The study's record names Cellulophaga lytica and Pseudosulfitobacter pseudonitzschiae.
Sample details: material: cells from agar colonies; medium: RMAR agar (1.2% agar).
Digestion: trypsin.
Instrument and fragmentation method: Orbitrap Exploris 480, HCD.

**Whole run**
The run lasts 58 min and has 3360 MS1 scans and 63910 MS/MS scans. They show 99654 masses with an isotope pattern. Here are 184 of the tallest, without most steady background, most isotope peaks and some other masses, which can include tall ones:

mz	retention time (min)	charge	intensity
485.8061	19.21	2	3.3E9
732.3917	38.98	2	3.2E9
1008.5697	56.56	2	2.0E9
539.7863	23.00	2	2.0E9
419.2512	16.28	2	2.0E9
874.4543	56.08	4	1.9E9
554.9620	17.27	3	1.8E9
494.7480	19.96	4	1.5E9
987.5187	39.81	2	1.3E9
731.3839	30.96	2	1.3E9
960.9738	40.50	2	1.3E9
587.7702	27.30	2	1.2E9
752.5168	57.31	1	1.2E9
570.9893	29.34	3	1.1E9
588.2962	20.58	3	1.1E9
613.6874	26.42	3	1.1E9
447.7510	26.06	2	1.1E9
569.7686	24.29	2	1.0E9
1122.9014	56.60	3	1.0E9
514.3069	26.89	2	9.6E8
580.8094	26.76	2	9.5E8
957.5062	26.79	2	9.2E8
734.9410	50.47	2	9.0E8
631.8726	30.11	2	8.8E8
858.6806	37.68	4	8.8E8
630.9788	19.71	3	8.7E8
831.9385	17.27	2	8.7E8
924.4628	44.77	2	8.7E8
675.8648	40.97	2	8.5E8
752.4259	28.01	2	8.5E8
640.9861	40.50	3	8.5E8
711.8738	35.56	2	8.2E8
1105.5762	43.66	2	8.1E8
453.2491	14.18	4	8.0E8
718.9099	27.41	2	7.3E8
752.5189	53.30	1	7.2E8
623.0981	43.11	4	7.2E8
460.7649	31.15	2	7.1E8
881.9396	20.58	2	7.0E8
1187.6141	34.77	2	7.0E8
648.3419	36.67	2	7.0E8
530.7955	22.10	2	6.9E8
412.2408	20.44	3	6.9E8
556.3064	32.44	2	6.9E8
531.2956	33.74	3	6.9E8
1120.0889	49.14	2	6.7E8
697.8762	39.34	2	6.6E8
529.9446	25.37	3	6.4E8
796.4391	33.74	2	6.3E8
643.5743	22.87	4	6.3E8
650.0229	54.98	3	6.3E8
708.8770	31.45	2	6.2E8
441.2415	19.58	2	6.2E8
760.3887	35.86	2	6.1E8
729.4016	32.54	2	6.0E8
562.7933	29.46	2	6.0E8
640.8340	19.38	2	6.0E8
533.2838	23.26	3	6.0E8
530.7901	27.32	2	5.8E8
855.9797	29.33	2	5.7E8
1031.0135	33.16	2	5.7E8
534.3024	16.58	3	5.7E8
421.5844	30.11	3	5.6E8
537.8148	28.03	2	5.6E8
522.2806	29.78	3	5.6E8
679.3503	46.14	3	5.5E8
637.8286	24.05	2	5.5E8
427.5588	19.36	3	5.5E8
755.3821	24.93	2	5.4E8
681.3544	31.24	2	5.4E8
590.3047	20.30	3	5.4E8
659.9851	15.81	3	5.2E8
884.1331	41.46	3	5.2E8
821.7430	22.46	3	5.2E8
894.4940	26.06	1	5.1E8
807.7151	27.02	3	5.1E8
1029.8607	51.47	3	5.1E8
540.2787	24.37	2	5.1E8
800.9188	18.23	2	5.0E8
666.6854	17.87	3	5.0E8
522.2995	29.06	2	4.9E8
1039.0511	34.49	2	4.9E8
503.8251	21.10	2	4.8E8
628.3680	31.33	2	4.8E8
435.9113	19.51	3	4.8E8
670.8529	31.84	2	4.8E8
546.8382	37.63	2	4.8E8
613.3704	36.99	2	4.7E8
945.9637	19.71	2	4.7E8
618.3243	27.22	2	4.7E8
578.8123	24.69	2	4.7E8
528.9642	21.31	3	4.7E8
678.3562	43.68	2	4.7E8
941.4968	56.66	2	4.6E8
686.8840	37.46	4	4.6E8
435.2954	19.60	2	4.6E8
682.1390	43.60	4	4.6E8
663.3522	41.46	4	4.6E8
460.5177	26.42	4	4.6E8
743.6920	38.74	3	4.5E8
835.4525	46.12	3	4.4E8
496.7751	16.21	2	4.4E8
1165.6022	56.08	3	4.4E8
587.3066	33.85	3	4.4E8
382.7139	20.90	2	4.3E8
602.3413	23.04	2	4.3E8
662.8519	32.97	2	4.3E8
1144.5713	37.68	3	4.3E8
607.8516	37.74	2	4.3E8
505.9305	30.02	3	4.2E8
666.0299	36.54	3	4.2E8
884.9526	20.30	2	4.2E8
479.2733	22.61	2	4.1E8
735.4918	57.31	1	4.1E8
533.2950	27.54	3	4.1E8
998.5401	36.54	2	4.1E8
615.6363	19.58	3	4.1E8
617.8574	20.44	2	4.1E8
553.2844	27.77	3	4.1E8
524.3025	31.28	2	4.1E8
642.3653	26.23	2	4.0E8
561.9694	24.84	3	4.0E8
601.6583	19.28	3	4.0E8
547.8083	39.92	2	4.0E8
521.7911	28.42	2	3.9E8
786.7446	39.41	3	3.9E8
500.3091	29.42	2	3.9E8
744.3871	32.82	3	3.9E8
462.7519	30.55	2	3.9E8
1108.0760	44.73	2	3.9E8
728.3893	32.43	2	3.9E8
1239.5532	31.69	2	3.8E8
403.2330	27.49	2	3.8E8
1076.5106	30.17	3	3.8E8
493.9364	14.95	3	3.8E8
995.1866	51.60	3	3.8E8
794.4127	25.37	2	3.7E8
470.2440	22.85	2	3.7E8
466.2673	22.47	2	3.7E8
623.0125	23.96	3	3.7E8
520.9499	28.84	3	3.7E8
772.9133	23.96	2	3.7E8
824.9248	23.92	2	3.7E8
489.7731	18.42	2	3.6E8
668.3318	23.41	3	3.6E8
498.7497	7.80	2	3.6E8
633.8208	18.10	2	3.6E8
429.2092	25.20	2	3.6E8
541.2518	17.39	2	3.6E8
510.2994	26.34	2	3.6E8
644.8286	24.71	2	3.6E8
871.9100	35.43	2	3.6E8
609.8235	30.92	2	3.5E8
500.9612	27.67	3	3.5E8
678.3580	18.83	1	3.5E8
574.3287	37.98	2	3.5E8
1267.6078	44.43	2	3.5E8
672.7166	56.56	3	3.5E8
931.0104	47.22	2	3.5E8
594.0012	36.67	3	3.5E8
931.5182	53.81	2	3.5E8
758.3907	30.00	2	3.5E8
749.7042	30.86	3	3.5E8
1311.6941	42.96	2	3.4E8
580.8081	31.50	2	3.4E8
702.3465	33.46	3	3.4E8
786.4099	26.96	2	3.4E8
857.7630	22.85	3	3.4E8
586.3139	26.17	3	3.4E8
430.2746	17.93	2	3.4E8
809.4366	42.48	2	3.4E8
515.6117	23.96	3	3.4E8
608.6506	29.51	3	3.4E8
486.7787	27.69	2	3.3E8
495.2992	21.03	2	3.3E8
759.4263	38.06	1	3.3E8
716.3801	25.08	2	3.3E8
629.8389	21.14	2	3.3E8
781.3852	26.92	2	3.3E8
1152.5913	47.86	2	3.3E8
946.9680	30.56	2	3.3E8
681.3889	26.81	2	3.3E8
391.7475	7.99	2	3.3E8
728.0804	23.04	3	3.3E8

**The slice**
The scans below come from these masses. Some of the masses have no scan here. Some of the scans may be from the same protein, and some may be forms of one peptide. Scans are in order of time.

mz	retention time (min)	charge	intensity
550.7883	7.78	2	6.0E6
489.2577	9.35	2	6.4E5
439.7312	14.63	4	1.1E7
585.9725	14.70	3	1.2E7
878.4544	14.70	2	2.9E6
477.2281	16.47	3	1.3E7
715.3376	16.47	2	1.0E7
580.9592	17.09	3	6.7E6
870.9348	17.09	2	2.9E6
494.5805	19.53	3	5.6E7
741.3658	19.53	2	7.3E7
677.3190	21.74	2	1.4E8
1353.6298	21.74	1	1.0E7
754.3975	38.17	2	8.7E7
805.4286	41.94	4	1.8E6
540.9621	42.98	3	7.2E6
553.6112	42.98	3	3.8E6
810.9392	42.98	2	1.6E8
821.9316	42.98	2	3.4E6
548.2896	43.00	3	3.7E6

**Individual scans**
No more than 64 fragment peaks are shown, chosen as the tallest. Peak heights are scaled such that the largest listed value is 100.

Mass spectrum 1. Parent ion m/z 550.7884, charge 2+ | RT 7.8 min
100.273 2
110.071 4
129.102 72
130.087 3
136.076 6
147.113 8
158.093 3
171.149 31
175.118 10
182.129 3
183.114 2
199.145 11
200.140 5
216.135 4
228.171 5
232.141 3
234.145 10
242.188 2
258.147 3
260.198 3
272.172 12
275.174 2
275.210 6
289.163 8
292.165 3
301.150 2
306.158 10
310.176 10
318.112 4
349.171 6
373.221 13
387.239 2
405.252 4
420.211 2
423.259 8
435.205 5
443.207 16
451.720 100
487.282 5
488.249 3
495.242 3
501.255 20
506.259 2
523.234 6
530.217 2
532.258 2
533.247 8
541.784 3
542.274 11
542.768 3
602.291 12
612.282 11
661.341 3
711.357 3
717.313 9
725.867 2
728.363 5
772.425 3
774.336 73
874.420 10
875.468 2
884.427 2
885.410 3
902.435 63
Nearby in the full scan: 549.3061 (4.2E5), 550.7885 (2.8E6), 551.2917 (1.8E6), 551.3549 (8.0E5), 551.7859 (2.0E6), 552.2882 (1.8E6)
What each peak is:
mz,ion
451.720,y8++
774.336,y7
902.435,y8
171.149,a2
501.255,y9++
443.207,y8-NH3++
373.221,y3
272.172,y2
602.291,y5
199.145,b2
542.274,precursor-NH3++
175.118,y1
717.313,y6
228.171,internal-VK
728.363,b7
885.410,y8-NH3
158.093,y1-NH3
541.784,precursor-H2O++
488.249,y4
884.427,y8-H2O
301.150,internal-KGD
Match: VVKGDNDTPR - 99%
Protein: Chaperone protein DnaK (dnaK, F0RAD4)

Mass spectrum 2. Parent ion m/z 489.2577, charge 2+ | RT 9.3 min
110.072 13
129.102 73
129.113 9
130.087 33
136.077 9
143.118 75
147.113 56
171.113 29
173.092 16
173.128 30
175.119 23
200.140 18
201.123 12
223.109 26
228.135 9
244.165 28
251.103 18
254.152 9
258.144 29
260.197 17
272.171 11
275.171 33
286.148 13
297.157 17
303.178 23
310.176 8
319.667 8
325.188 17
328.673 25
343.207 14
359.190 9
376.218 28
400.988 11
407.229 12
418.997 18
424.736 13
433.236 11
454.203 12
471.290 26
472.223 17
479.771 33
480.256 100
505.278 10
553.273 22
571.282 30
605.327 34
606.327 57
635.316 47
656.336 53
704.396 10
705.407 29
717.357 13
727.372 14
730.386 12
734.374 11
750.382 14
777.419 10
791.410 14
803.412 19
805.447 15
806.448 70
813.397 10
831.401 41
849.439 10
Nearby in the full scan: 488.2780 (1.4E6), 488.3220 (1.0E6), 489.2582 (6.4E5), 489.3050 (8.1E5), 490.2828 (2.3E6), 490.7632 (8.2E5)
What each peak is:
mz,ion
480.256,precursor-H2O++
129.102,y1-H2O
147.113,y1
831.401,b7
130.087,y1-NH3
571.282,b5
553.273,b5-H2O
472.223,b4
173.092,a2
424.736,y7++
286.148,b5++
454.203,b4-H2O
407.229,y3
813.397,b7-H2O
777.419,y6
136.077,imm(Y)
129.113,imm(R)
310.176,y2
Match: EADRVPYK - 98%
Protein: Chaperone protein DnaK (dnaK, F0RAD4)

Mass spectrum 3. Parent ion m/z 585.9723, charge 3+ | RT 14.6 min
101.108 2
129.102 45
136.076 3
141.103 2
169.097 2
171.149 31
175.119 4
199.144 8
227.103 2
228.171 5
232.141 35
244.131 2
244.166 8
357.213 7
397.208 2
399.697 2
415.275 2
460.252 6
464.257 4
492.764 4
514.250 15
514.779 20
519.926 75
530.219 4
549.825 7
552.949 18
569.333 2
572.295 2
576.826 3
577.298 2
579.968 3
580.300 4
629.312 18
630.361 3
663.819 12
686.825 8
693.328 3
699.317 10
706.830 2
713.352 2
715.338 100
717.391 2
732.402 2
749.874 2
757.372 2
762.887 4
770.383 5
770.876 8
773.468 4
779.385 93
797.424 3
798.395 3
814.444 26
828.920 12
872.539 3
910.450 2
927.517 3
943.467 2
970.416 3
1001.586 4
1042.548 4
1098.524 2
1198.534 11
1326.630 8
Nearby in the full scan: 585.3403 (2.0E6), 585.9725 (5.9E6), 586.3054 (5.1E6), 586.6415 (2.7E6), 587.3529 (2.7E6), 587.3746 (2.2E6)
Against scan 1, the neutral mass is about 655.33 Da heavier. Recurring here: scan 1's b2 and y1. Shifted by that mass, divided by the ion's charge: that scan's y8++ to 779.385 (y14++ here), y9++ to 828.920 (y15++ here).
What each peak is:
mz,ion
715.338,y13++
779.385,y14++
519.926,y14+++
232.141,y2
171.149,a2
514.779,y9++
552.949,y15+++
629.312,y11++
828.920,y15++
686.825,y12++
770.876,y14-NH3++
199.144,b2
460.252,y4
770.383,y14-H2O++
228.171,internal-VK
464.257,y8++
762.887,b14++
175.119,y1
580.300,precursor-NH3+++
579.968,precursor-H2O+++
101.108,imm(K)
572.295,y10++
706.830,y13-NH3++
Match: VVKGDNDTPRVDIDGR - 99%
Protein: Chaperone protein DnaK (dnaK, F0RAD4)

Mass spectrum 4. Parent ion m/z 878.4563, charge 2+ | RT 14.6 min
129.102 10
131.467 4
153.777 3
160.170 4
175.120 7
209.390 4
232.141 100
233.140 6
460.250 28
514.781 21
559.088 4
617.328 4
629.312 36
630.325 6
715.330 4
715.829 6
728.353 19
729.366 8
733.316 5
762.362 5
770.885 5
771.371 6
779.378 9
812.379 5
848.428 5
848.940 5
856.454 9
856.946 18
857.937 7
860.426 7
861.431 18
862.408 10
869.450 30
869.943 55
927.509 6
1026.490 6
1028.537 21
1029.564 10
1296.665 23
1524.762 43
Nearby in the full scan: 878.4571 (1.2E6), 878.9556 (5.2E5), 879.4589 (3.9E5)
The same neutral mass as scan 3, in a different charge state and at about the same time. The peaks in common include scan 3's y1, y2, y4, y9++, y11++, y13++ and y14++.
What each peak is:
mz,ion
232.141,y2
869.943,precursor-NH3++
1524.762,b14
629.312,y11++
869.450,precursor-H2O++
460.250,y4
1296.665,b12
1028.537,y9
514.781,y9++
728.353,b7
779.378,y14++
175.120,y1
927.509,y8
715.829,y13++ 13C
770.885,y14-NH3++
812.379,b8-NH3
715.330,y13++
Match: VVKGDNDTPRVDIDGR - 99%
Protein: Chaperone protein DnaK (dnaK, F0RAD4)

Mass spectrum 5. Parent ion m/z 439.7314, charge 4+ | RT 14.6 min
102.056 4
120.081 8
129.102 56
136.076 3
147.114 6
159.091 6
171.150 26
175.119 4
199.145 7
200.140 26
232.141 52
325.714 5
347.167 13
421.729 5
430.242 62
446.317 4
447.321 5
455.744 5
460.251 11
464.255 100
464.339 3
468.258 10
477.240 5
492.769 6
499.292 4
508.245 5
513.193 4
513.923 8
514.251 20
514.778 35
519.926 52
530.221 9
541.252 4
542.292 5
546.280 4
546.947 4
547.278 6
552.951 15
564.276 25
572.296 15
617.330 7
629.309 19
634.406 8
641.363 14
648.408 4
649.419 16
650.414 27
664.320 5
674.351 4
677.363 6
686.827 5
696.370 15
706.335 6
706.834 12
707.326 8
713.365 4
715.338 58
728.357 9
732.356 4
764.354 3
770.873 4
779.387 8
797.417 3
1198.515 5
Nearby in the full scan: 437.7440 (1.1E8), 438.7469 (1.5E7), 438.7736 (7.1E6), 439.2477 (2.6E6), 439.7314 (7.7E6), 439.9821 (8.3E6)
Same neutral mass as scan 3, in a different charge state and at about the same time. The peaks in common include that scan's y9++, y10++, y11++, y12++, y13++, y14++, y14+++ and y15+++.
What each peak is:
mz,ion
464.255,y8++
715.338,y13++
519.926,y14+++
232.141,y2
514.778,y9++
171.150,a2
629.309,y11++
696.370,b13-H2O++
552.951,y15+++
572.296,y10++
347.167,y3
706.834,y13-NH3++
460.251,y4
468.258,internal-PRVD
728.357,b7
779.387,y14++
199.145,b2
706.335,y13-H2O++
455.744,y8-NH3++
686.827,y12++
499.292,b5
175.119,y1
674.351,y6
770.873,y14-NH3++
Match: VVKGDNDTPRVDIDGR - 99%
Protein: Chaperone protein DnaK (dnaK, F0RAD4)

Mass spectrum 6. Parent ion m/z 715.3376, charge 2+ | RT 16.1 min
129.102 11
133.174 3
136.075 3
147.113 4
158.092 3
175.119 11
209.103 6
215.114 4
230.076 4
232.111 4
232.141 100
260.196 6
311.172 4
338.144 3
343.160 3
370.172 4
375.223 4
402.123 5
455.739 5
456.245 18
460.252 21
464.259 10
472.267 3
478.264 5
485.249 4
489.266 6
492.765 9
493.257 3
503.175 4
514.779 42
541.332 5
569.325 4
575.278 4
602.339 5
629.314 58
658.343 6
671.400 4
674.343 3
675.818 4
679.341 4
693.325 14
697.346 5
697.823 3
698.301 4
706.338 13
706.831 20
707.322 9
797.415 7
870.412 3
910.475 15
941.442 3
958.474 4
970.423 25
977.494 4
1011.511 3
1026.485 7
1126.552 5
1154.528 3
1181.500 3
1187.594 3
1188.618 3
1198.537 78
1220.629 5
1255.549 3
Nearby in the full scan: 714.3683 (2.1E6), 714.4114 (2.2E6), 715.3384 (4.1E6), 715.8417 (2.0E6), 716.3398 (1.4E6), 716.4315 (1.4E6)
Compared with scan 3, the neutral mass is about 326.23 Da lighter. Shared peaks include scan 3's y1, y2, y4, y8++, y9++ and y11++.
What each peak is:
mz,ion
232.141,y2
1198.537,b11
629.314,y11++
514.779,y9++
970.423,b9
460.252,y4
706.831,precursor-NH3++
910.475,y8-NH3
706.338,precursor-H2O++
175.119,y1
464.259,y8++
1126.552,y10-NH3
455.739,y8-NH3++
402.123,b4
575.278,y5
503.175,b5
230.076,internal-DN
215.114,y2-NH3
674.343,y6
158.092,y1-NH3
1255.549,b12
1181.500,b11-NH3
Match: GDNDTPRVDIDGR - 99%
Protein: Chaperone protein DnaK (dnaK, F0RAD4)

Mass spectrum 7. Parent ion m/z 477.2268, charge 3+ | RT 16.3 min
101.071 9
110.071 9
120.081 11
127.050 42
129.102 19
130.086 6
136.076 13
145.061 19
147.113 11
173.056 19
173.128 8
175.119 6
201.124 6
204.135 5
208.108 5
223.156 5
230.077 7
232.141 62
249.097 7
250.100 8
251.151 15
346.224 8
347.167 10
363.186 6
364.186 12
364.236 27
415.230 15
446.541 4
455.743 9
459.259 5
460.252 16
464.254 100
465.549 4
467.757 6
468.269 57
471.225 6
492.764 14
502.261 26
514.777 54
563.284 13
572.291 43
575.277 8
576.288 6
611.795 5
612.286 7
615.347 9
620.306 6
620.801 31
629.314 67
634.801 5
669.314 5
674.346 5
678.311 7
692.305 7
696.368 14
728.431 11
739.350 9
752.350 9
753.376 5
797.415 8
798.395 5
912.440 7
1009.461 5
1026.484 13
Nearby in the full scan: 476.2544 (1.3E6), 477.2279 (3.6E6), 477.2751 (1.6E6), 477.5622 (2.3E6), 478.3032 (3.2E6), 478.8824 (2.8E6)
The same neutral mass as scan 6, at another charge and at about the same time. Shared peaks include that scan's y1, y2, y4, y5, y6, y8++, y9++ and y11++.
What each peak is:
mz,ion
464.254,y8++
629.314,y11++
232.141,y2
514.777,y9++
572.291,y10++
620.801,y11-NH3++
173.056,b2
145.061,a2
460.252,y4
696.368,internal-PRVDID
563.284,y10-H2O++
347.167,y3
455.743,y8-NH3++
575.277,y5
230.077,internal-DN
678.311,y12-NH3++
620.306,y11-H2O++
471.225,precursor-H2O+++
175.119,y1
674.346,y6
Match: GDNDTPRVDIDGR - 99%
Protein: Chaperone protein DnaK (dnaK, F0RAD4)

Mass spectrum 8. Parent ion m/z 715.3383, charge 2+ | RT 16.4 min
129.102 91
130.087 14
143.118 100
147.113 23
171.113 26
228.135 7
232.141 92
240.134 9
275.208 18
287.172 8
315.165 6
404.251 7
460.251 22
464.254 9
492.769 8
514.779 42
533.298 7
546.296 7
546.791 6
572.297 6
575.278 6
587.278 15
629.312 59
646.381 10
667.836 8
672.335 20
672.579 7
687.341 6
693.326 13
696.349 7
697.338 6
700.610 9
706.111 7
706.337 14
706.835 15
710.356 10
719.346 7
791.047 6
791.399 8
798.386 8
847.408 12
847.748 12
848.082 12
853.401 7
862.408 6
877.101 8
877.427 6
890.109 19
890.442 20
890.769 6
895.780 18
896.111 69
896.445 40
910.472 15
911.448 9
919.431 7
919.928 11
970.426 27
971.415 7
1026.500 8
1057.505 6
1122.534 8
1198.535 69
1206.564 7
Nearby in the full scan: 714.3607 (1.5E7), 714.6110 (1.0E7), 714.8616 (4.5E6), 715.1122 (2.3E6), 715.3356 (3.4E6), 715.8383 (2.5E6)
Same precursor as scan 6 and at about the same time. Recurring here: that scan's b9, b11, y2, y4, y5, y8++, y9++ and y11++.
What each peak is:
mz,ion
232.141,y2
1198.535,b11
629.312,y11++
514.779,y9++
970.426,b9
460.251,y4
706.835,precursor-H2O++ 13C
910.472,y8-NH3
706.337,precursor-H2O++
464.254,y8++
572.297,y10++
575.278,y5
Match: GDNDTPRVDIDGR - 99%
Protein: Chaperone protein DnaK (dnaK, F0RAD4)

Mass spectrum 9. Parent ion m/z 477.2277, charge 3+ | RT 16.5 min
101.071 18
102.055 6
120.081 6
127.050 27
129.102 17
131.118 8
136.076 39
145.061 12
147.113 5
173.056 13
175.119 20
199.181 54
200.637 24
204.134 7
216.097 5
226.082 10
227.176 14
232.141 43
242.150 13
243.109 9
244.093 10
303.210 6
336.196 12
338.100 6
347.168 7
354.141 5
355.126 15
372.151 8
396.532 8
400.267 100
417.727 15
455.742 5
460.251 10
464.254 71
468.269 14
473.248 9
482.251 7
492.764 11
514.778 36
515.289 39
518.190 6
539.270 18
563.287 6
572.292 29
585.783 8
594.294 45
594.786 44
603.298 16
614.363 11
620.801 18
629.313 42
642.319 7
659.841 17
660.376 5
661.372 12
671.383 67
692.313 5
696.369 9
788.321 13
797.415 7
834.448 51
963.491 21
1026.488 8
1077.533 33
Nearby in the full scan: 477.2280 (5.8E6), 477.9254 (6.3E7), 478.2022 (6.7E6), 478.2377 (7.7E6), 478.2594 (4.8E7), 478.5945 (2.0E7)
Same neutral mass as scan 6, in a different charge state and at about the same time. Shared peaks include scan 6's y1, y2, y4, y8++, y9++ and y11++.
What each peak is:
mz,ion
464.254,y8++
232.141,y2
629.313,y11++
514.778,y9++
572.292,y10++
175.119,y1
620.801,y11-NH3++
173.056,b2
145.061,a2
460.251,y4
696.369,internal-PRVDID
347.168,y3
563.287,y10-H2O++
455.742,y8-NH3++
Match: GDNDTPRVDIDGR - 99%
Protein: Chaperone protein DnaK (dnaK, F0RAD4)
Probable second peptide in the scan: ILQNEYGVDPKR (3+), giving b2 227.176, y3 400.267, y5 614.363, y6 671.383, y7 834.448, y8 963.491, y9 1077.533

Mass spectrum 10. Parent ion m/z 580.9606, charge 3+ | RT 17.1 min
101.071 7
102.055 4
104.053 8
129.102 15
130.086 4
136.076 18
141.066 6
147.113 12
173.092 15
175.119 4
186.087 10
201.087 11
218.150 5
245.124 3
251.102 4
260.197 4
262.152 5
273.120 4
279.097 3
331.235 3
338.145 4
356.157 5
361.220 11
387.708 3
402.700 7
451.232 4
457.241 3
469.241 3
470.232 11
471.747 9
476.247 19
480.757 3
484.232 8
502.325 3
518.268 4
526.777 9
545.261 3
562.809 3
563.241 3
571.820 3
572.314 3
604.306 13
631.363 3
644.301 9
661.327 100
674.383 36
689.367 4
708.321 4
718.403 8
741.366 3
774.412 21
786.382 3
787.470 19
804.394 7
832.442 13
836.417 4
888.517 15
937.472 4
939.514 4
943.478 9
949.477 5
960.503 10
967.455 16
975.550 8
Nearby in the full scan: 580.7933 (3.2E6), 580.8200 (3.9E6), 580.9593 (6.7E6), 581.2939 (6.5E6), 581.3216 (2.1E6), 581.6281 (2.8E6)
What each peak is:
mz,ion
661.327,y6
774.412,y7
476.247,y4
136.076,imm(Y)
967.455,b8
173.092,internal-TA
604.306,y5
361.220,y3
201.087,internal-AE
186.087,internal-GQ
644.301,y6-NH3
104.053,imm(M)
484.232,b8++
804.394,b7
402.700,b7++
101.071,imm(Q)
262.152,y2
175.119,y1
251.102,internal-DY-CO
689.367,b6
102.055,imm(E)
937.472,y8
741.366,y13++
387.708,y7++
469.241,y8++
279.097,internal-DY
786.382,b7-H2O
245.124,y2-NH3
Match: MKKTAEDYLGQDVSR - 99%
Protein: Chaperone protein DnaK (dnaK, F0RAD4)

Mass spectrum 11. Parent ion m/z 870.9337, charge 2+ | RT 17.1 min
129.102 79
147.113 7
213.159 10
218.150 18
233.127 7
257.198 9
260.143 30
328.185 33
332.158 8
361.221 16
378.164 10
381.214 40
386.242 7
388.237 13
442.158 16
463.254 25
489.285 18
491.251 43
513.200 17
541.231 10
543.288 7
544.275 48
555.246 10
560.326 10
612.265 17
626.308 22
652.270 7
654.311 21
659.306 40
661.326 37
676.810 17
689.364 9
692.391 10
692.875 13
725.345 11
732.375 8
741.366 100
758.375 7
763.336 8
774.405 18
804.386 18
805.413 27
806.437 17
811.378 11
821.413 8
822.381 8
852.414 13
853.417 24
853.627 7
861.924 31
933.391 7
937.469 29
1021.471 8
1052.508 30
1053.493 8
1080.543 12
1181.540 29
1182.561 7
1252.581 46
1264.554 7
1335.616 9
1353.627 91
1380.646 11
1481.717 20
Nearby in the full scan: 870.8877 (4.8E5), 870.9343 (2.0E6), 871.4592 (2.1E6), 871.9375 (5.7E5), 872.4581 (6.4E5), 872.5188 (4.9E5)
The same neutral mass as scan 10, in a different charge state and at about the same time. Shared peaks include scan 10's b6, b7, y3, y6, y7, y8 and y13++.
What each peak is:
mz,ion
741.366,y13++
1353.627,y12
1252.581,y11
661.326,y6
861.924,precursor-H2O++
1052.508,y9
260.143,b2
937.469,y8
1181.540,y10
805.413,y14++
1481.717,y13
774.405,y7
489.285,b4
804.386,b7
361.221,y3
388.237,b3
1080.543,b9
1380.646,b12
560.326,b5
1335.616,y12-H2O
689.364,b6
257.198,internal-KK
Match: MKKTAEDYLGQDVSR - 99%
Protein: Chaperone protein DnaK (dnaK, F0RAD4)

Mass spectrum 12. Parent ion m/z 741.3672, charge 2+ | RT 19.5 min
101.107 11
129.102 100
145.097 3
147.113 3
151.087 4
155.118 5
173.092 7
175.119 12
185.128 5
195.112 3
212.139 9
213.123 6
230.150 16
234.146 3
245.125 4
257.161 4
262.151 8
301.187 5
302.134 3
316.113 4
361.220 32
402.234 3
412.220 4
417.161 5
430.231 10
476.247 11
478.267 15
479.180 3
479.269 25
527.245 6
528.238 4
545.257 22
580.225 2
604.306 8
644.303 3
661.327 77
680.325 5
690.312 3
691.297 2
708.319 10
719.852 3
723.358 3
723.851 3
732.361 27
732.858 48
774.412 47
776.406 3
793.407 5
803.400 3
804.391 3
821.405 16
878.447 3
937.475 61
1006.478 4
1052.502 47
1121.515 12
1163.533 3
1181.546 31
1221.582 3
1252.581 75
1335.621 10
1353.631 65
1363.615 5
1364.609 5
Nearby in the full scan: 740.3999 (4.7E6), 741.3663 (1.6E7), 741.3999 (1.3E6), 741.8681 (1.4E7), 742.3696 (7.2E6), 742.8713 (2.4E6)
Compared with scan 11, this peptide measures about 259.13 Da lighter. The peaks in common include that scan's y3, y6, y7, y8, y9, y10, y11 and y12. Shifted by that mass: scan 11's b4 to 230.150 (b2 here), b5 to 301.187 (b3 here), b6 to 430.231 (b4 here), b7 to 545.257 (b5 here), b9 to 821.405 (b7 here).
What each peak is:
mz,ion
661.327,y6
1252.581,y11
1353.631,y12
937.475,y8
732.858,precursor-NH3++
774.412,y7
1052.502,y9
361.220,y3
1181.546,y10
732.361,precursor-H2O++
545.257,b5
230.150,b2
821.405,b7
1121.515,b10
175.119,y1
476.247,y4
101.107,a1
1335.621,y12-H2O
430.231,b4
708.319,b6
212.139,b2-H2O
262.151,y2
604.306,y5
173.092,internal-TA
527.245,b5-H2O
213.123,b2-NH3
301.187,b3
680.325,a6
417.161,internal-TAED
793.407,a7
412.220,b4-H2O
245.125,y2-NH3
316.113,internal-AED
1006.478,b9
1163.533,y10-H2O
690.312,b6-H2O
302.134,internal-TAE
803.400,b7-H2O
479.180,internal-AEDY
145.097,internal-TA-CO
644.303,y6-NH3
402.234,a4
691.297,b6-NH3
Match: KTAEDYLGQDVSR - 99%
Protein: Chaperone protein DnaK (dnaK, F0RAD4)

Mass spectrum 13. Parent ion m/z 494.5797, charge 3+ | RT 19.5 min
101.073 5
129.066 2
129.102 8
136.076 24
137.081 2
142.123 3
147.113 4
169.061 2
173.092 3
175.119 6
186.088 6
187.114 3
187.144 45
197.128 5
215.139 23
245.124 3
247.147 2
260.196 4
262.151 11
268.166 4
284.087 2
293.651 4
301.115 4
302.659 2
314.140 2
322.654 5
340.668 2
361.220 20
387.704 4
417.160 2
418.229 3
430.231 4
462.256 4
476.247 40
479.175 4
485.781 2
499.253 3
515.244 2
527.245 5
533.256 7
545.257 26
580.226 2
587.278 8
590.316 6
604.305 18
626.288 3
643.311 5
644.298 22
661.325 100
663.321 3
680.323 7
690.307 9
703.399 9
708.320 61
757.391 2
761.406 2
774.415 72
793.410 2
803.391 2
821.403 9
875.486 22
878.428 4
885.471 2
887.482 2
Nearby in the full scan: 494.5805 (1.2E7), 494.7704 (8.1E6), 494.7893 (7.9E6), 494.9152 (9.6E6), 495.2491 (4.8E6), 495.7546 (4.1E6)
Same neutral mass as scan 12, at another charge and at about the same time. Shared peaks include that scan's b7, y1, y2, y3, y4, y5, y6 and y7.
What each peak is:
mz,ion
661.325,y6
774.415,y7
708.320,b6
476.247,y4
545.257,b5
136.076,imm(Y)
644.298,y6-NH3
361.220,y3
604.305,y5
262.151,y2
690.307,b6-H2O
821.403,b7
587.278,y5-NH3
680.323,a6
186.088,internal-GQ
175.119,y1
527.245,b5-H2O
322.654,y6-NH3++
643.311,y6-H2O
293.651,y5-H2O++
878.428,b8
301.115,internal-GQD
430.231,b4
479.175,internal-AEDY
245.124,y2-NH3
173.092,internal-TA
793.410,a7
417.160,internal-TAED
302.659,y5++
757.391,y7-NH3
803.391,b7-H2O
137.081,imm(Y) 13C
Match: KTAEDYLGQDVSR - 99%
Protein: Chaperone protein DnaK (dnaK, F0RAD4)
Probable second peptide in the scan: ITALQSDIK (2+), giving y1 147.113, b2 215.139, y2 260.196, y4 462.256, y5 590.316, y6 703.399, y8 875.486

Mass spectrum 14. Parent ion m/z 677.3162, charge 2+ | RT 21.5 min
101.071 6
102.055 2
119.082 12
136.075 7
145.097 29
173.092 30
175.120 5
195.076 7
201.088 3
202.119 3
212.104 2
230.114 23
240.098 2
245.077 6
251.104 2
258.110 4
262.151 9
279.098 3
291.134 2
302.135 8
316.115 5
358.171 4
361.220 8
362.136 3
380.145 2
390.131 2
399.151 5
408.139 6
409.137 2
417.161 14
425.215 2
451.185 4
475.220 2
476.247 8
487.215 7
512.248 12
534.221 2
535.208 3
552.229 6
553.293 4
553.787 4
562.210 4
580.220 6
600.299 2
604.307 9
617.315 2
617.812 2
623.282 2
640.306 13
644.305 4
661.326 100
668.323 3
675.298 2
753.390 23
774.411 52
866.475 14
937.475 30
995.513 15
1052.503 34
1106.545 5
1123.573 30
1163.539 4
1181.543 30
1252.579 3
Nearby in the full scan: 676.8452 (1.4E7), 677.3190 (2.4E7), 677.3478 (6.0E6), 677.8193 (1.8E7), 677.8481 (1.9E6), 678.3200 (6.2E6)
Relative to scan 13, this peptide measures about 128.10 Da lighter. Shared peaks include that scan's y1, y2, y3, y4, y5, y6 and y7. Moved by the same mass: scan 13's b4 to 302.135 (b3 here), b5 to 417.161 (b4 here), b6 to 580.220 (b5 here).
What each peak is:
mz,ion
661.326,y6
774.411,y7
1052.503,y9
937.475,y8
173.092,b2
1181.543,y10
145.097,a2
417.161,b4
262.151,y2
604.307,y5
476.247,y4
302.135,b3
361.220,y3
136.075,imm(Y)
552.229,a5
580.220,b5
245.077,internal-ED
408.139,internal-EDY
101.071,imm(Q)
316.115,internal-AED
175.120,y1
399.151,b4-H2O
562.210,b5-H2O
1163.539,y10-H2O
644.305,y6-NH3
1252.579,y11
279.098,internal-DY
201.088,internal-AE
102.055,imm(E)
675.298,b6-H2O
390.131,internal-EDY-H2O
251.104,internal-DY-CO
Match: TAEDYLGQDVSR - 99%
Protein: Chaperone protein DnaK (dnaK, F0RAD4)
Probable second peptide in the scan: TQQEILQSYSR (2+), giving b2 230.114, b3 358.171, y3 425.215, b4 487.215, y4 512.248, b5 600.299, y5 640.306, y6 753.390, y7 866.475, y8 995.513, y9 1123.573

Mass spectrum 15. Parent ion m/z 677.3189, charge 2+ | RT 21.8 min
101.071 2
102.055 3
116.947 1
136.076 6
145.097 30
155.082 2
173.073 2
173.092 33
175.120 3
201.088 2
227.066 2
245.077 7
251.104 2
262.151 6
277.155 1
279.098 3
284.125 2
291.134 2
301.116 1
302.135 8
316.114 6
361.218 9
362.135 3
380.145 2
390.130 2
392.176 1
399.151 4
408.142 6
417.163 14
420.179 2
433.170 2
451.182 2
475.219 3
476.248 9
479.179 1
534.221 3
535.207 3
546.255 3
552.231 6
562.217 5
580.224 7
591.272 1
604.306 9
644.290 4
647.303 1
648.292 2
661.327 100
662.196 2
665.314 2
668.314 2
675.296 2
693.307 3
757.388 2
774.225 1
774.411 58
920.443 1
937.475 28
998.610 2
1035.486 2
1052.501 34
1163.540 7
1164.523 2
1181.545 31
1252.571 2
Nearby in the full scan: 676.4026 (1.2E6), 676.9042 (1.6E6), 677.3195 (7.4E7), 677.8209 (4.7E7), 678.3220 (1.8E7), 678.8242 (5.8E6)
The same precursor as scan 14 and at about the same time. The peaks in common include that scan's y4, y5, y6, y7, y8, y9, y10 and y11.
What each peak is:
mz,ion
661.327,y6
774.411,y7
1052.501,y9
173.092,b2
1181.545,y10
145.097,a2
937.475,y8
417.163,b4
361.218,y3
604.306,y5
476.248,y4
302.135,b3
1163.540,y10-H2O
580.224,b5
245.077,internal-ED
262.151,y2
136.076,imm(Y)
552.231,a5
316.114,internal-AED
408.142,internal-EDY
562.217,b5-H2O
399.151,b4-H2O
102.055,imm(E)
175.120,y1
693.307,b6
279.098,internal-DY
101.071,imm(Q)
201.088,internal-AE
251.104,internal-DY-CO
668.314,precursor-H2O++
227.066,internal-ED-H2O
1164.523,y10-NH3
390.130,internal-EDY-H2O
675.296,b6-H2O
284.125,b3-H2O
665.314,a6
1252.571,y11
757.388,y7-NH3
1035.486,y9-NH3
155.082,b2-H2O
479.179,internal-AEDY
277.155,internal-YL
920.443,y8-NH3
301.116,internal-GQD
591.272,y10++
Match: TAEDYLGQDVSR - 99%
Protein: Chaperone protein DnaK (dnaK, F0RAD4)

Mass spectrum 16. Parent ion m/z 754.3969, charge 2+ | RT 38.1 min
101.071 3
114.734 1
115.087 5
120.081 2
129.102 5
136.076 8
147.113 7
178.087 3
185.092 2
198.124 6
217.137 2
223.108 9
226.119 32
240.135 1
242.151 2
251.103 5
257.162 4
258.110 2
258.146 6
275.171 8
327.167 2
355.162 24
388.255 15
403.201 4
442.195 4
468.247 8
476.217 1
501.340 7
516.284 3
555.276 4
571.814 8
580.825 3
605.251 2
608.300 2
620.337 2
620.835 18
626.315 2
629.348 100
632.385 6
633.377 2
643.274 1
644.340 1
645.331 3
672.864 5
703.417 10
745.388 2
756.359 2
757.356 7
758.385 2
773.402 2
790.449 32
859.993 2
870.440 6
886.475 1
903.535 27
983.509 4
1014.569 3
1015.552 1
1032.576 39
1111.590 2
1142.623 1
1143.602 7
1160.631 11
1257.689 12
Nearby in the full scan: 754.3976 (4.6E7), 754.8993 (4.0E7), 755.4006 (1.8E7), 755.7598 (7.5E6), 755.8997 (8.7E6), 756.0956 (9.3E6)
What each peak is:
mz,ion
629.348,y11++
1032.576,y9
226.119,internal-PQ
790.449,y7
903.535,y8
355.162,internal-PQE
620.835,y11-NH3++
388.255,y3
1257.689,y11
1160.631,y10
703.417,y6
223.108,a2
468.247,internal-PQEL
571.814,y10-H2O++
136.076,imm(Y)
275.171,y2
147.113,y1
501.340,y4
1143.602,y10-NH3
258.146,y2-NH3
632.385,y5
198.124,internal-PQ-CO
672.864,y12++
251.103,b2
129.102,y1-H2O
257.162,y2-H2O
442.195,internal-SPQE
403.201,internal-LSAM
555.276,internal-PQELS
1014.569,y9-H2O
580.825,y10++
101.071,imm(Q)
242.151,internal-LQ
620.337,y11-H2O++
626.315,internal-PQELSA
185.092,internal-SP
258.110,internal-QE
745.388,precursor-H2O++
605.251,b5
1142.623,y10-H2O
476.217,b4
1015.552,y9-NH3
Match: YSPQELSAMILQK - 99%
Protein: Chaperone protein DnaK (dnaK, F0RAD4)

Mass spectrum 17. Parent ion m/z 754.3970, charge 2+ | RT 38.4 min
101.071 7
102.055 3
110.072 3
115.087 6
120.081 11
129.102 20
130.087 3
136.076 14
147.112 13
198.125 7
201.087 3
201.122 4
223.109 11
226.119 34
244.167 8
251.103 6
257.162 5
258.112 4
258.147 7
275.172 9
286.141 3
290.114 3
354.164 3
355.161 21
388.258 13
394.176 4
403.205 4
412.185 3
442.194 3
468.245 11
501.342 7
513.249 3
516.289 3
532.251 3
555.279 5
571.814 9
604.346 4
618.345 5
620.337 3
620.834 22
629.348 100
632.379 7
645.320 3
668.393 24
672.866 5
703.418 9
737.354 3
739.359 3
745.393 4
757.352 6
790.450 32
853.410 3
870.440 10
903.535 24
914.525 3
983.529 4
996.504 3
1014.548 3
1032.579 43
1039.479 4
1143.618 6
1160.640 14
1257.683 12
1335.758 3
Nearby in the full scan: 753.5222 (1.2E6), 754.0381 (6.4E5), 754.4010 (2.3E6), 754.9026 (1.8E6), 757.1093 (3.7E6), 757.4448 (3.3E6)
The same precursor as scan 16 and at about the same time. Shared peaks include scan 16's y6, y7, y8, y9, y10, y11, y11++ and y12++.
What each peak is:
mz,ion
629.348,y11++
1032.579,y9
226.119,internal-PQ
790.450,y7
903.535,y8
620.834,y11-NH3++
355.161,internal-PQE
129.102,y1-H2O
136.076,imm(Y)
1160.640,y10
388.258,y3
147.112,y1
1257.683,y11
468.245,internal-PQEL
223.109,a2
275.172,y2
703.418,y6
571.814,y10-H2O++
501.342,y4
101.071,imm(Q)
632.379,y5
198.125,internal-PQ-CO
258.147,y2-NH3
1143.618,y10-NH3
251.103,b2
555.279,internal-PQELS
257.162,y2-H2O
672.866,y12++
745.393,precursor-H2O++
201.122,internal-LS
403.205,internal-LSAM
130.087,y1-NH3
442.194,internal-SPQE
620.337,y11-H2O++
102.055,imm(E)
Match: YSPQELSAMILQK - 99%
Protein: Chaperone protein DnaK (dnaK, F0RAD4)

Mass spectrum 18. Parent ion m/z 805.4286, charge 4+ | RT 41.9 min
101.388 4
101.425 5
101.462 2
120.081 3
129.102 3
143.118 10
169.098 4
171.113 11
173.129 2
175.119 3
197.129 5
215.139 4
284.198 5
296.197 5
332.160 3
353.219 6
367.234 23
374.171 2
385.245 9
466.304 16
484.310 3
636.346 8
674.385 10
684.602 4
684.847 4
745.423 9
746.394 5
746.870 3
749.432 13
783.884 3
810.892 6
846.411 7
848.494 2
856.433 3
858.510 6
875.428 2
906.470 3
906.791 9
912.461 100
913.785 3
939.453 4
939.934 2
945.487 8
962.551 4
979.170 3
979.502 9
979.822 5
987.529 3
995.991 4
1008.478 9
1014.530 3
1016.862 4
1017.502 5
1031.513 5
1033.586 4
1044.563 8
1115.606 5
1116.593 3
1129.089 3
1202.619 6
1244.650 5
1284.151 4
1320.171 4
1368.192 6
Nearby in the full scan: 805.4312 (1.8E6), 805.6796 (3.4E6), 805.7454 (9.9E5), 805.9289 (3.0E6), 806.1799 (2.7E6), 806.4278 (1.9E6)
What each peak is:
mz,ion
912.461,y25+++
367.234,b4-H2O
466.304,b5-H2O
171.113,b2
143.118,a2
674.385,y6
385.245,b4
745.423,y7
979.502,b18-NH3++
1044.563,y10
945.487,y26+++
1368.192,y25++
858.510,y8
1202.619,y22++
284.198,b3
1115.606,y11
197.129,internal-VP
1244.650,y12
169.098,internal-PA
1016.862,y28+++
215.139,internal-IT
1284.151,y23++
979.170,y27+++
1129.089,y21++
856.433,y23+++
484.310,b5
332.160,internal-PAY
175.119,y1
120.081,imm(F)
Match: AVITVPAYFNDAQRQATKEAGEIAGLTVER - 99%
Protein: Chaperone protein DnaK (dnaK, F0RAD4)

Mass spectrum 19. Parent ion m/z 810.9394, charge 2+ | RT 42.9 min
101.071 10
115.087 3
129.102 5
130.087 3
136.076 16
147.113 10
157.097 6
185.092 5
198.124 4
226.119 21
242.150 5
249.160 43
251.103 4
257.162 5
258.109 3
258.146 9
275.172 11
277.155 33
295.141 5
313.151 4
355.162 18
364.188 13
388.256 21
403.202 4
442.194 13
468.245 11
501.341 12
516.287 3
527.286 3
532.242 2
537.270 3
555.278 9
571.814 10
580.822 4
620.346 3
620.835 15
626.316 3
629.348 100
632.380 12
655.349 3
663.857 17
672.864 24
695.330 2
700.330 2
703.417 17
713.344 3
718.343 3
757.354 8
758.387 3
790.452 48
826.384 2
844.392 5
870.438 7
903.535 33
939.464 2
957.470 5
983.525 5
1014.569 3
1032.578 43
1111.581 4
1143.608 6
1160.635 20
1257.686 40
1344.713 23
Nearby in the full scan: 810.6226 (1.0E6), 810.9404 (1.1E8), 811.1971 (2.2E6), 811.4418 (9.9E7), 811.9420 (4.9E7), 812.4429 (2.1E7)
Against scan 17, this peptide measures about 113.08 Da heavier. Recurring here: that scan's y6, y7, y8, y9, y10, y11, y11++ and y12++. Shifted by that mass: that scan's b2 to 364.188 (b3 here).
What each peak is:
mz,ion
629.348,y11++
790.452,y7
1032.578,y9
249.160,a2
1257.686,y11
903.535,y8
277.155,b2
672.864,y12++
1344.713,y12
388.256,y3
226.119,internal-PQ
1160.635,y10
355.162,internal-PQE
703.417,y6
663.857,y12-H2O++
136.076,imm(Y)
620.835,y11-NH3++
442.194,internal-SPQE
364.188,b3
632.380,y5
501.341,y4
468.245,internal-PQEL
275.172,y2
571.814,y10-H2O++
101.071,imm(Q)
147.113,y1
258.146,y2-NH3
555.278,internal-PQELS
1143.608,y10-NH3
157.097,internal-SP-CO
257.162,y2-H2O
242.150,internal-LQ
295.141,internal-SPQ-H2O
185.092,internal-SP
129.102,y1-H2O
198.124,internal-PQ-CO
403.202,internal-LSAM
251.103,internal-YS
580.822,y10++
313.151,internal-SPQ
620.346,y11-H2O++
718.343,b6
1014.569,y9-H2O
626.316,internal-PQELSA
130.087,y1-NH3
258.109,internal-QE
700.330,b6-H2O
Match: LYSPQELSAMILQK - 99%
Protein: Chaperone protein DnaK (dnaK, F0RAD4)

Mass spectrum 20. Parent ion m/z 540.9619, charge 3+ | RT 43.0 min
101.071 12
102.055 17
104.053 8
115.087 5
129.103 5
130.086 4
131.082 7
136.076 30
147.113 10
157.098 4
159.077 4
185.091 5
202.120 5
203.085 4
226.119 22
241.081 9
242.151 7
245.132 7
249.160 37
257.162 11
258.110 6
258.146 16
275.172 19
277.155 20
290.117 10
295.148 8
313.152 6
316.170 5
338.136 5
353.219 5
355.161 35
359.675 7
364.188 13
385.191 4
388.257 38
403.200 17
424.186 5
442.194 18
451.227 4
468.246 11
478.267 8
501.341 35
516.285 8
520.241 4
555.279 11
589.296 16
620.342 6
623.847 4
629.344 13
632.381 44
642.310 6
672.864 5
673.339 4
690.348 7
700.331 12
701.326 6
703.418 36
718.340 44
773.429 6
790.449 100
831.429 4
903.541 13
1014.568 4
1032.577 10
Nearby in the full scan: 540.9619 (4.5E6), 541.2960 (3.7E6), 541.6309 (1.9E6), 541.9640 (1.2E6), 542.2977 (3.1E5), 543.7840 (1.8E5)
Same neutral mass as scan 19, in a different charge state and at about the same time. Shared peaks include scan 19's y4, y5, y6, y7, y8, y9, y11++ and y12++.
What each peak is:
mz,ion
790.449,y7
632.381,y5
718.340,b6
388.257,y3
249.160,a2
703.418,y6
501.341,y4
355.161,internal-PQE
136.076,imm(Y)
226.119,internal-PQ
277.155,b2
275.172,y2
442.194,internal-SPQE
403.200,internal-LSAM
102.055,imm(E)
589.296,b5
258.146,y2-NH3
629.344,y11++
903.541,y8
364.188,b3
101.071,imm(Q)
700.331,b6-H2O
257.162,y2-H2O
555.279,internal-PQELS
468.246,internal-PQEL
290.117,internal-SAM
1032.577,y9
147.113,y1
104.053,imm(M)
242.151,internal-LQ
690.348,a6
131.082,internal-SA-CO
245.132,internal-MI
313.152,internal-SPQ
258.110,internal-QE
620.342,y11-H2O++
773.429,y7-NH3
672.864,y12++
129.103,y1-H2O
185.091,internal-SP
316.170,internal-AMI
157.098,internal-SP-CO
831.429,b7
1014.568,y9-H2O
130.086,y1-NH3
159.077,internal-SA
203.085,internal-AM
Match: LYSPQELSAMILQK - 99%
Protein: Chaperone protein DnaK (dnaK, F0RAD4)

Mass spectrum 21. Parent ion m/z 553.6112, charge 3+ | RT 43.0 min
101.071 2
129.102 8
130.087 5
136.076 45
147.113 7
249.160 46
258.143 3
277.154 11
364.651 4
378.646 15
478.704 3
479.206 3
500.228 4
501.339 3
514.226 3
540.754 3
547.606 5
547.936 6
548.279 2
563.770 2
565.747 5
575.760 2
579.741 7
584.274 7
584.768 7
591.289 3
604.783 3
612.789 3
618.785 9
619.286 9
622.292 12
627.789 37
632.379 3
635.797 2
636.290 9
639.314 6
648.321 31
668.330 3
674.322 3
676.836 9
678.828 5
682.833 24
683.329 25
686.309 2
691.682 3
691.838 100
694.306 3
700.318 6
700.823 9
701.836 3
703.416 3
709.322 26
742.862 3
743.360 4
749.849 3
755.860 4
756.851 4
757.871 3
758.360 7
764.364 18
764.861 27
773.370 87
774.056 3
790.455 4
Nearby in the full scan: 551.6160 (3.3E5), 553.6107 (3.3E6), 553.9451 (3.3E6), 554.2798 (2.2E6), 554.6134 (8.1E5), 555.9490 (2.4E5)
Relative to scan 19, this peptide measures about 37.95 Da heavier. Recurring here: scan 19's b2, y1, y4, y5, y6 and y7. Shifted by that mass, divided by the ion's charge: scan 19's y11++ to 648.321, y12++ to 691.838.
What each peak is:
mz,ion
691.838,y12++
773.370,y13++
249.160,a2
136.076,imm(Y)
648.321,y11++
764.861,y13-NH3++
683.329,y12-NH3++
682.833,y12-H2O++
764.364,y13-H2O++
277.154,b2
129.102,y1-H2O
147.113,y1
547.936,precursor-NH3+++
639.314,y11-H2O++
547.606,precursor-H2O+++
130.087,y1-NH3
790.455,y7
632.379,y5
703.416,y6
258.143,y2-NH3
501.339,y4
591.289,y10-NH3++
101.071,imm(Q)
Match: LYSPQELSAMILQK, carrying a calcium ion in place of two protons (+37.947 Da) at an undetermined site - 90%
Protein: Chaperone protein DnaK (dnaK, F0RAD4)

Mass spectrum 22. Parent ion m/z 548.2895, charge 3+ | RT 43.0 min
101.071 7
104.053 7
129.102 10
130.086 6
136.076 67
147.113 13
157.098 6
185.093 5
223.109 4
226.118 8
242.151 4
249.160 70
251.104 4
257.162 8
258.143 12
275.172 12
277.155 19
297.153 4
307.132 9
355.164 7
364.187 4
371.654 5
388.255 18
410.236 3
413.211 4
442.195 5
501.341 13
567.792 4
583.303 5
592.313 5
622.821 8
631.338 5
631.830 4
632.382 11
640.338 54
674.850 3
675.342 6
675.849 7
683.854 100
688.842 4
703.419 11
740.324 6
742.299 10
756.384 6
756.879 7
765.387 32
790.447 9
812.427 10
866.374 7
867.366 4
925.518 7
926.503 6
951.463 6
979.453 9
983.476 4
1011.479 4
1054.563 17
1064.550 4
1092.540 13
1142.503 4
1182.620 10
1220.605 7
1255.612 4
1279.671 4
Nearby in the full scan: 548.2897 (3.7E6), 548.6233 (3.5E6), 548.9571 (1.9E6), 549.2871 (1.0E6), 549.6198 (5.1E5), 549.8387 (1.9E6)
Relative to scan 19, the neutral mass is about 21.98 Da heavier. The peaks in common include scan 19's b3, y1, y2, y3, y4, y5, y6 and y7. Shifted by that mass, divided by the ion's charge: scan 19's b6 to 740.324, y9 to 1054.563, y10 to 1182.620, y11 to 1279.671, y11++ to 640.338.
What each peak is:
mz,ion
683.854,y12++
249.160,a2
136.076,imm(Y)
640.338,y11++
765.387,y13++
277.155,b2
388.255,y3
1054.563,y9
501.341,y4
147.113,y1
275.172,y2
258.143,y2-NH3
632.382,y5
703.419,y6
1182.620,y10
129.102,y1-H2O
790.447,y7
226.118,internal-PQ
257.162,y2-H2O
756.879,y13-NH3++
101.071,imm(Q)
104.053,imm(M)
675.849,y12-NH3++ 13C
130.086,y1-NH3
756.384,y13-H2O++
740.324,b6
157.098,internal-SP-CO
675.342,y12-NH3++
583.303,y10-NH3++
185.093,internal-SP
631.338,y11-H2O++
242.151,internal-LQ
364.187,b3
1255.612,b11
251.104,internal-YS
223.109,internal-YS-CO
983.476,a9
1011.479,b9
631.830,y11-NH3++
1279.671,y11
674.850,y12-H2O++
Match: LYSPQELSAMILQK plus a sodium ion in place of a proton (+21.982 Da), site not determined - 90%
Protein: Chaperone protein DnaK (dnaK, F0RAD4)

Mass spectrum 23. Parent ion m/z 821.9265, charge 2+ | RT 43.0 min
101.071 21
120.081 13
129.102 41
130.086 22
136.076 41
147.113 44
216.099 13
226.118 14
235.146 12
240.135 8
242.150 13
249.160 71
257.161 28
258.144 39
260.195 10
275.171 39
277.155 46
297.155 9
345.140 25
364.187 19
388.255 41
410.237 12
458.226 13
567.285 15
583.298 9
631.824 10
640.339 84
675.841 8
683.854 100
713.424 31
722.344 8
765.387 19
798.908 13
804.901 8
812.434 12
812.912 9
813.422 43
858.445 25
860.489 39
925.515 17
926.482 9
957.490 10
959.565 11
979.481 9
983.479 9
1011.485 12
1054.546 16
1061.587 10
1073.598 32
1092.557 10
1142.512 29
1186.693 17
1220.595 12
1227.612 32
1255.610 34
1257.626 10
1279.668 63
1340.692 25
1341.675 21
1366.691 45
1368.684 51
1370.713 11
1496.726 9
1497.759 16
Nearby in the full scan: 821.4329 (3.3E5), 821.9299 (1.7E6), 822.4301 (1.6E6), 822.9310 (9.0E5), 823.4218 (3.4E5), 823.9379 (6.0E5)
Same neutral mass and time as scan 22, whose b11, y2, y3, y9, y11, y11++, y12++ and y13++ recur. So this is probably the same peptide, although on its own this scan gives no match.
What each peak is: none made
Match: no confident match

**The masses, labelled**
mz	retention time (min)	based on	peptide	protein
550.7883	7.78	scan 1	VVKGDNDTPR	dnaK
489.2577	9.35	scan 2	EADRVPYK	dnaK
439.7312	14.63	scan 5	VVKGDNDTPRVDIDGR	dnaK
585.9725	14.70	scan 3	VVKGDNDTPRVDIDGR	dnaK
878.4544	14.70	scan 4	VVKGDNDTPRVDIDGR	dnaK
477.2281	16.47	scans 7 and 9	GDNDTPRVDIDGR	dnaK
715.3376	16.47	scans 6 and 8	GDNDTPRVDIDGR	dnaK
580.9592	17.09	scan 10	MKKTAEDYLGQDVSR	dnaK
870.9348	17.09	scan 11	MKKTAEDYLGQDVSR	dnaK
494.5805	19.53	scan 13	KTAEDYLGQDVSR	dnaK
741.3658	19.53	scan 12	KTAEDYLGQDVSR	dnaK
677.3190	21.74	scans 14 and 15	TAEDYLGQDVSR	dnaK
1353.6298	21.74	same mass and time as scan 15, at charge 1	TAEDYLGQDVSR	dnaK
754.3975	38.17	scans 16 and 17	YSPQELSAMILQK	dnaK
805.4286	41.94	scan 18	AVITVPAYFNDAQRQATKEAGEIAGLTVER	dnaK
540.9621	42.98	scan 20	LYSPQELSAMILQK	dnaK
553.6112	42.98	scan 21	LYSPQELSAMILQK with a calcium ion in place of two protons (+37.947 Da); the site is not settled	dnaK
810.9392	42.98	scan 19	LYSPQELSAMILQK	dnaK
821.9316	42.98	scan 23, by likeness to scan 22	LYSPQELSAMILQK with a sodium ion in place of a proton (+21.982 Da); the site is not settled	dnaK
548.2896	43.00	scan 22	LYSPQELSAMILQK and a sodium ion in place of a proton (+21.982 Da), position not fixed by the fragments	dnaK

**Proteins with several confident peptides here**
- Scans 1, 2, 3, 4, 5, 6, 7, 8, 9, 10, 11, 12, 13, 14, 15, 16, 17, 18, 19, 20, 21 and 22: 10 peptides of Chaperone protein DnaK (dnaK, F0RAD4). These scans cover residues 83-165 of its 634 residues.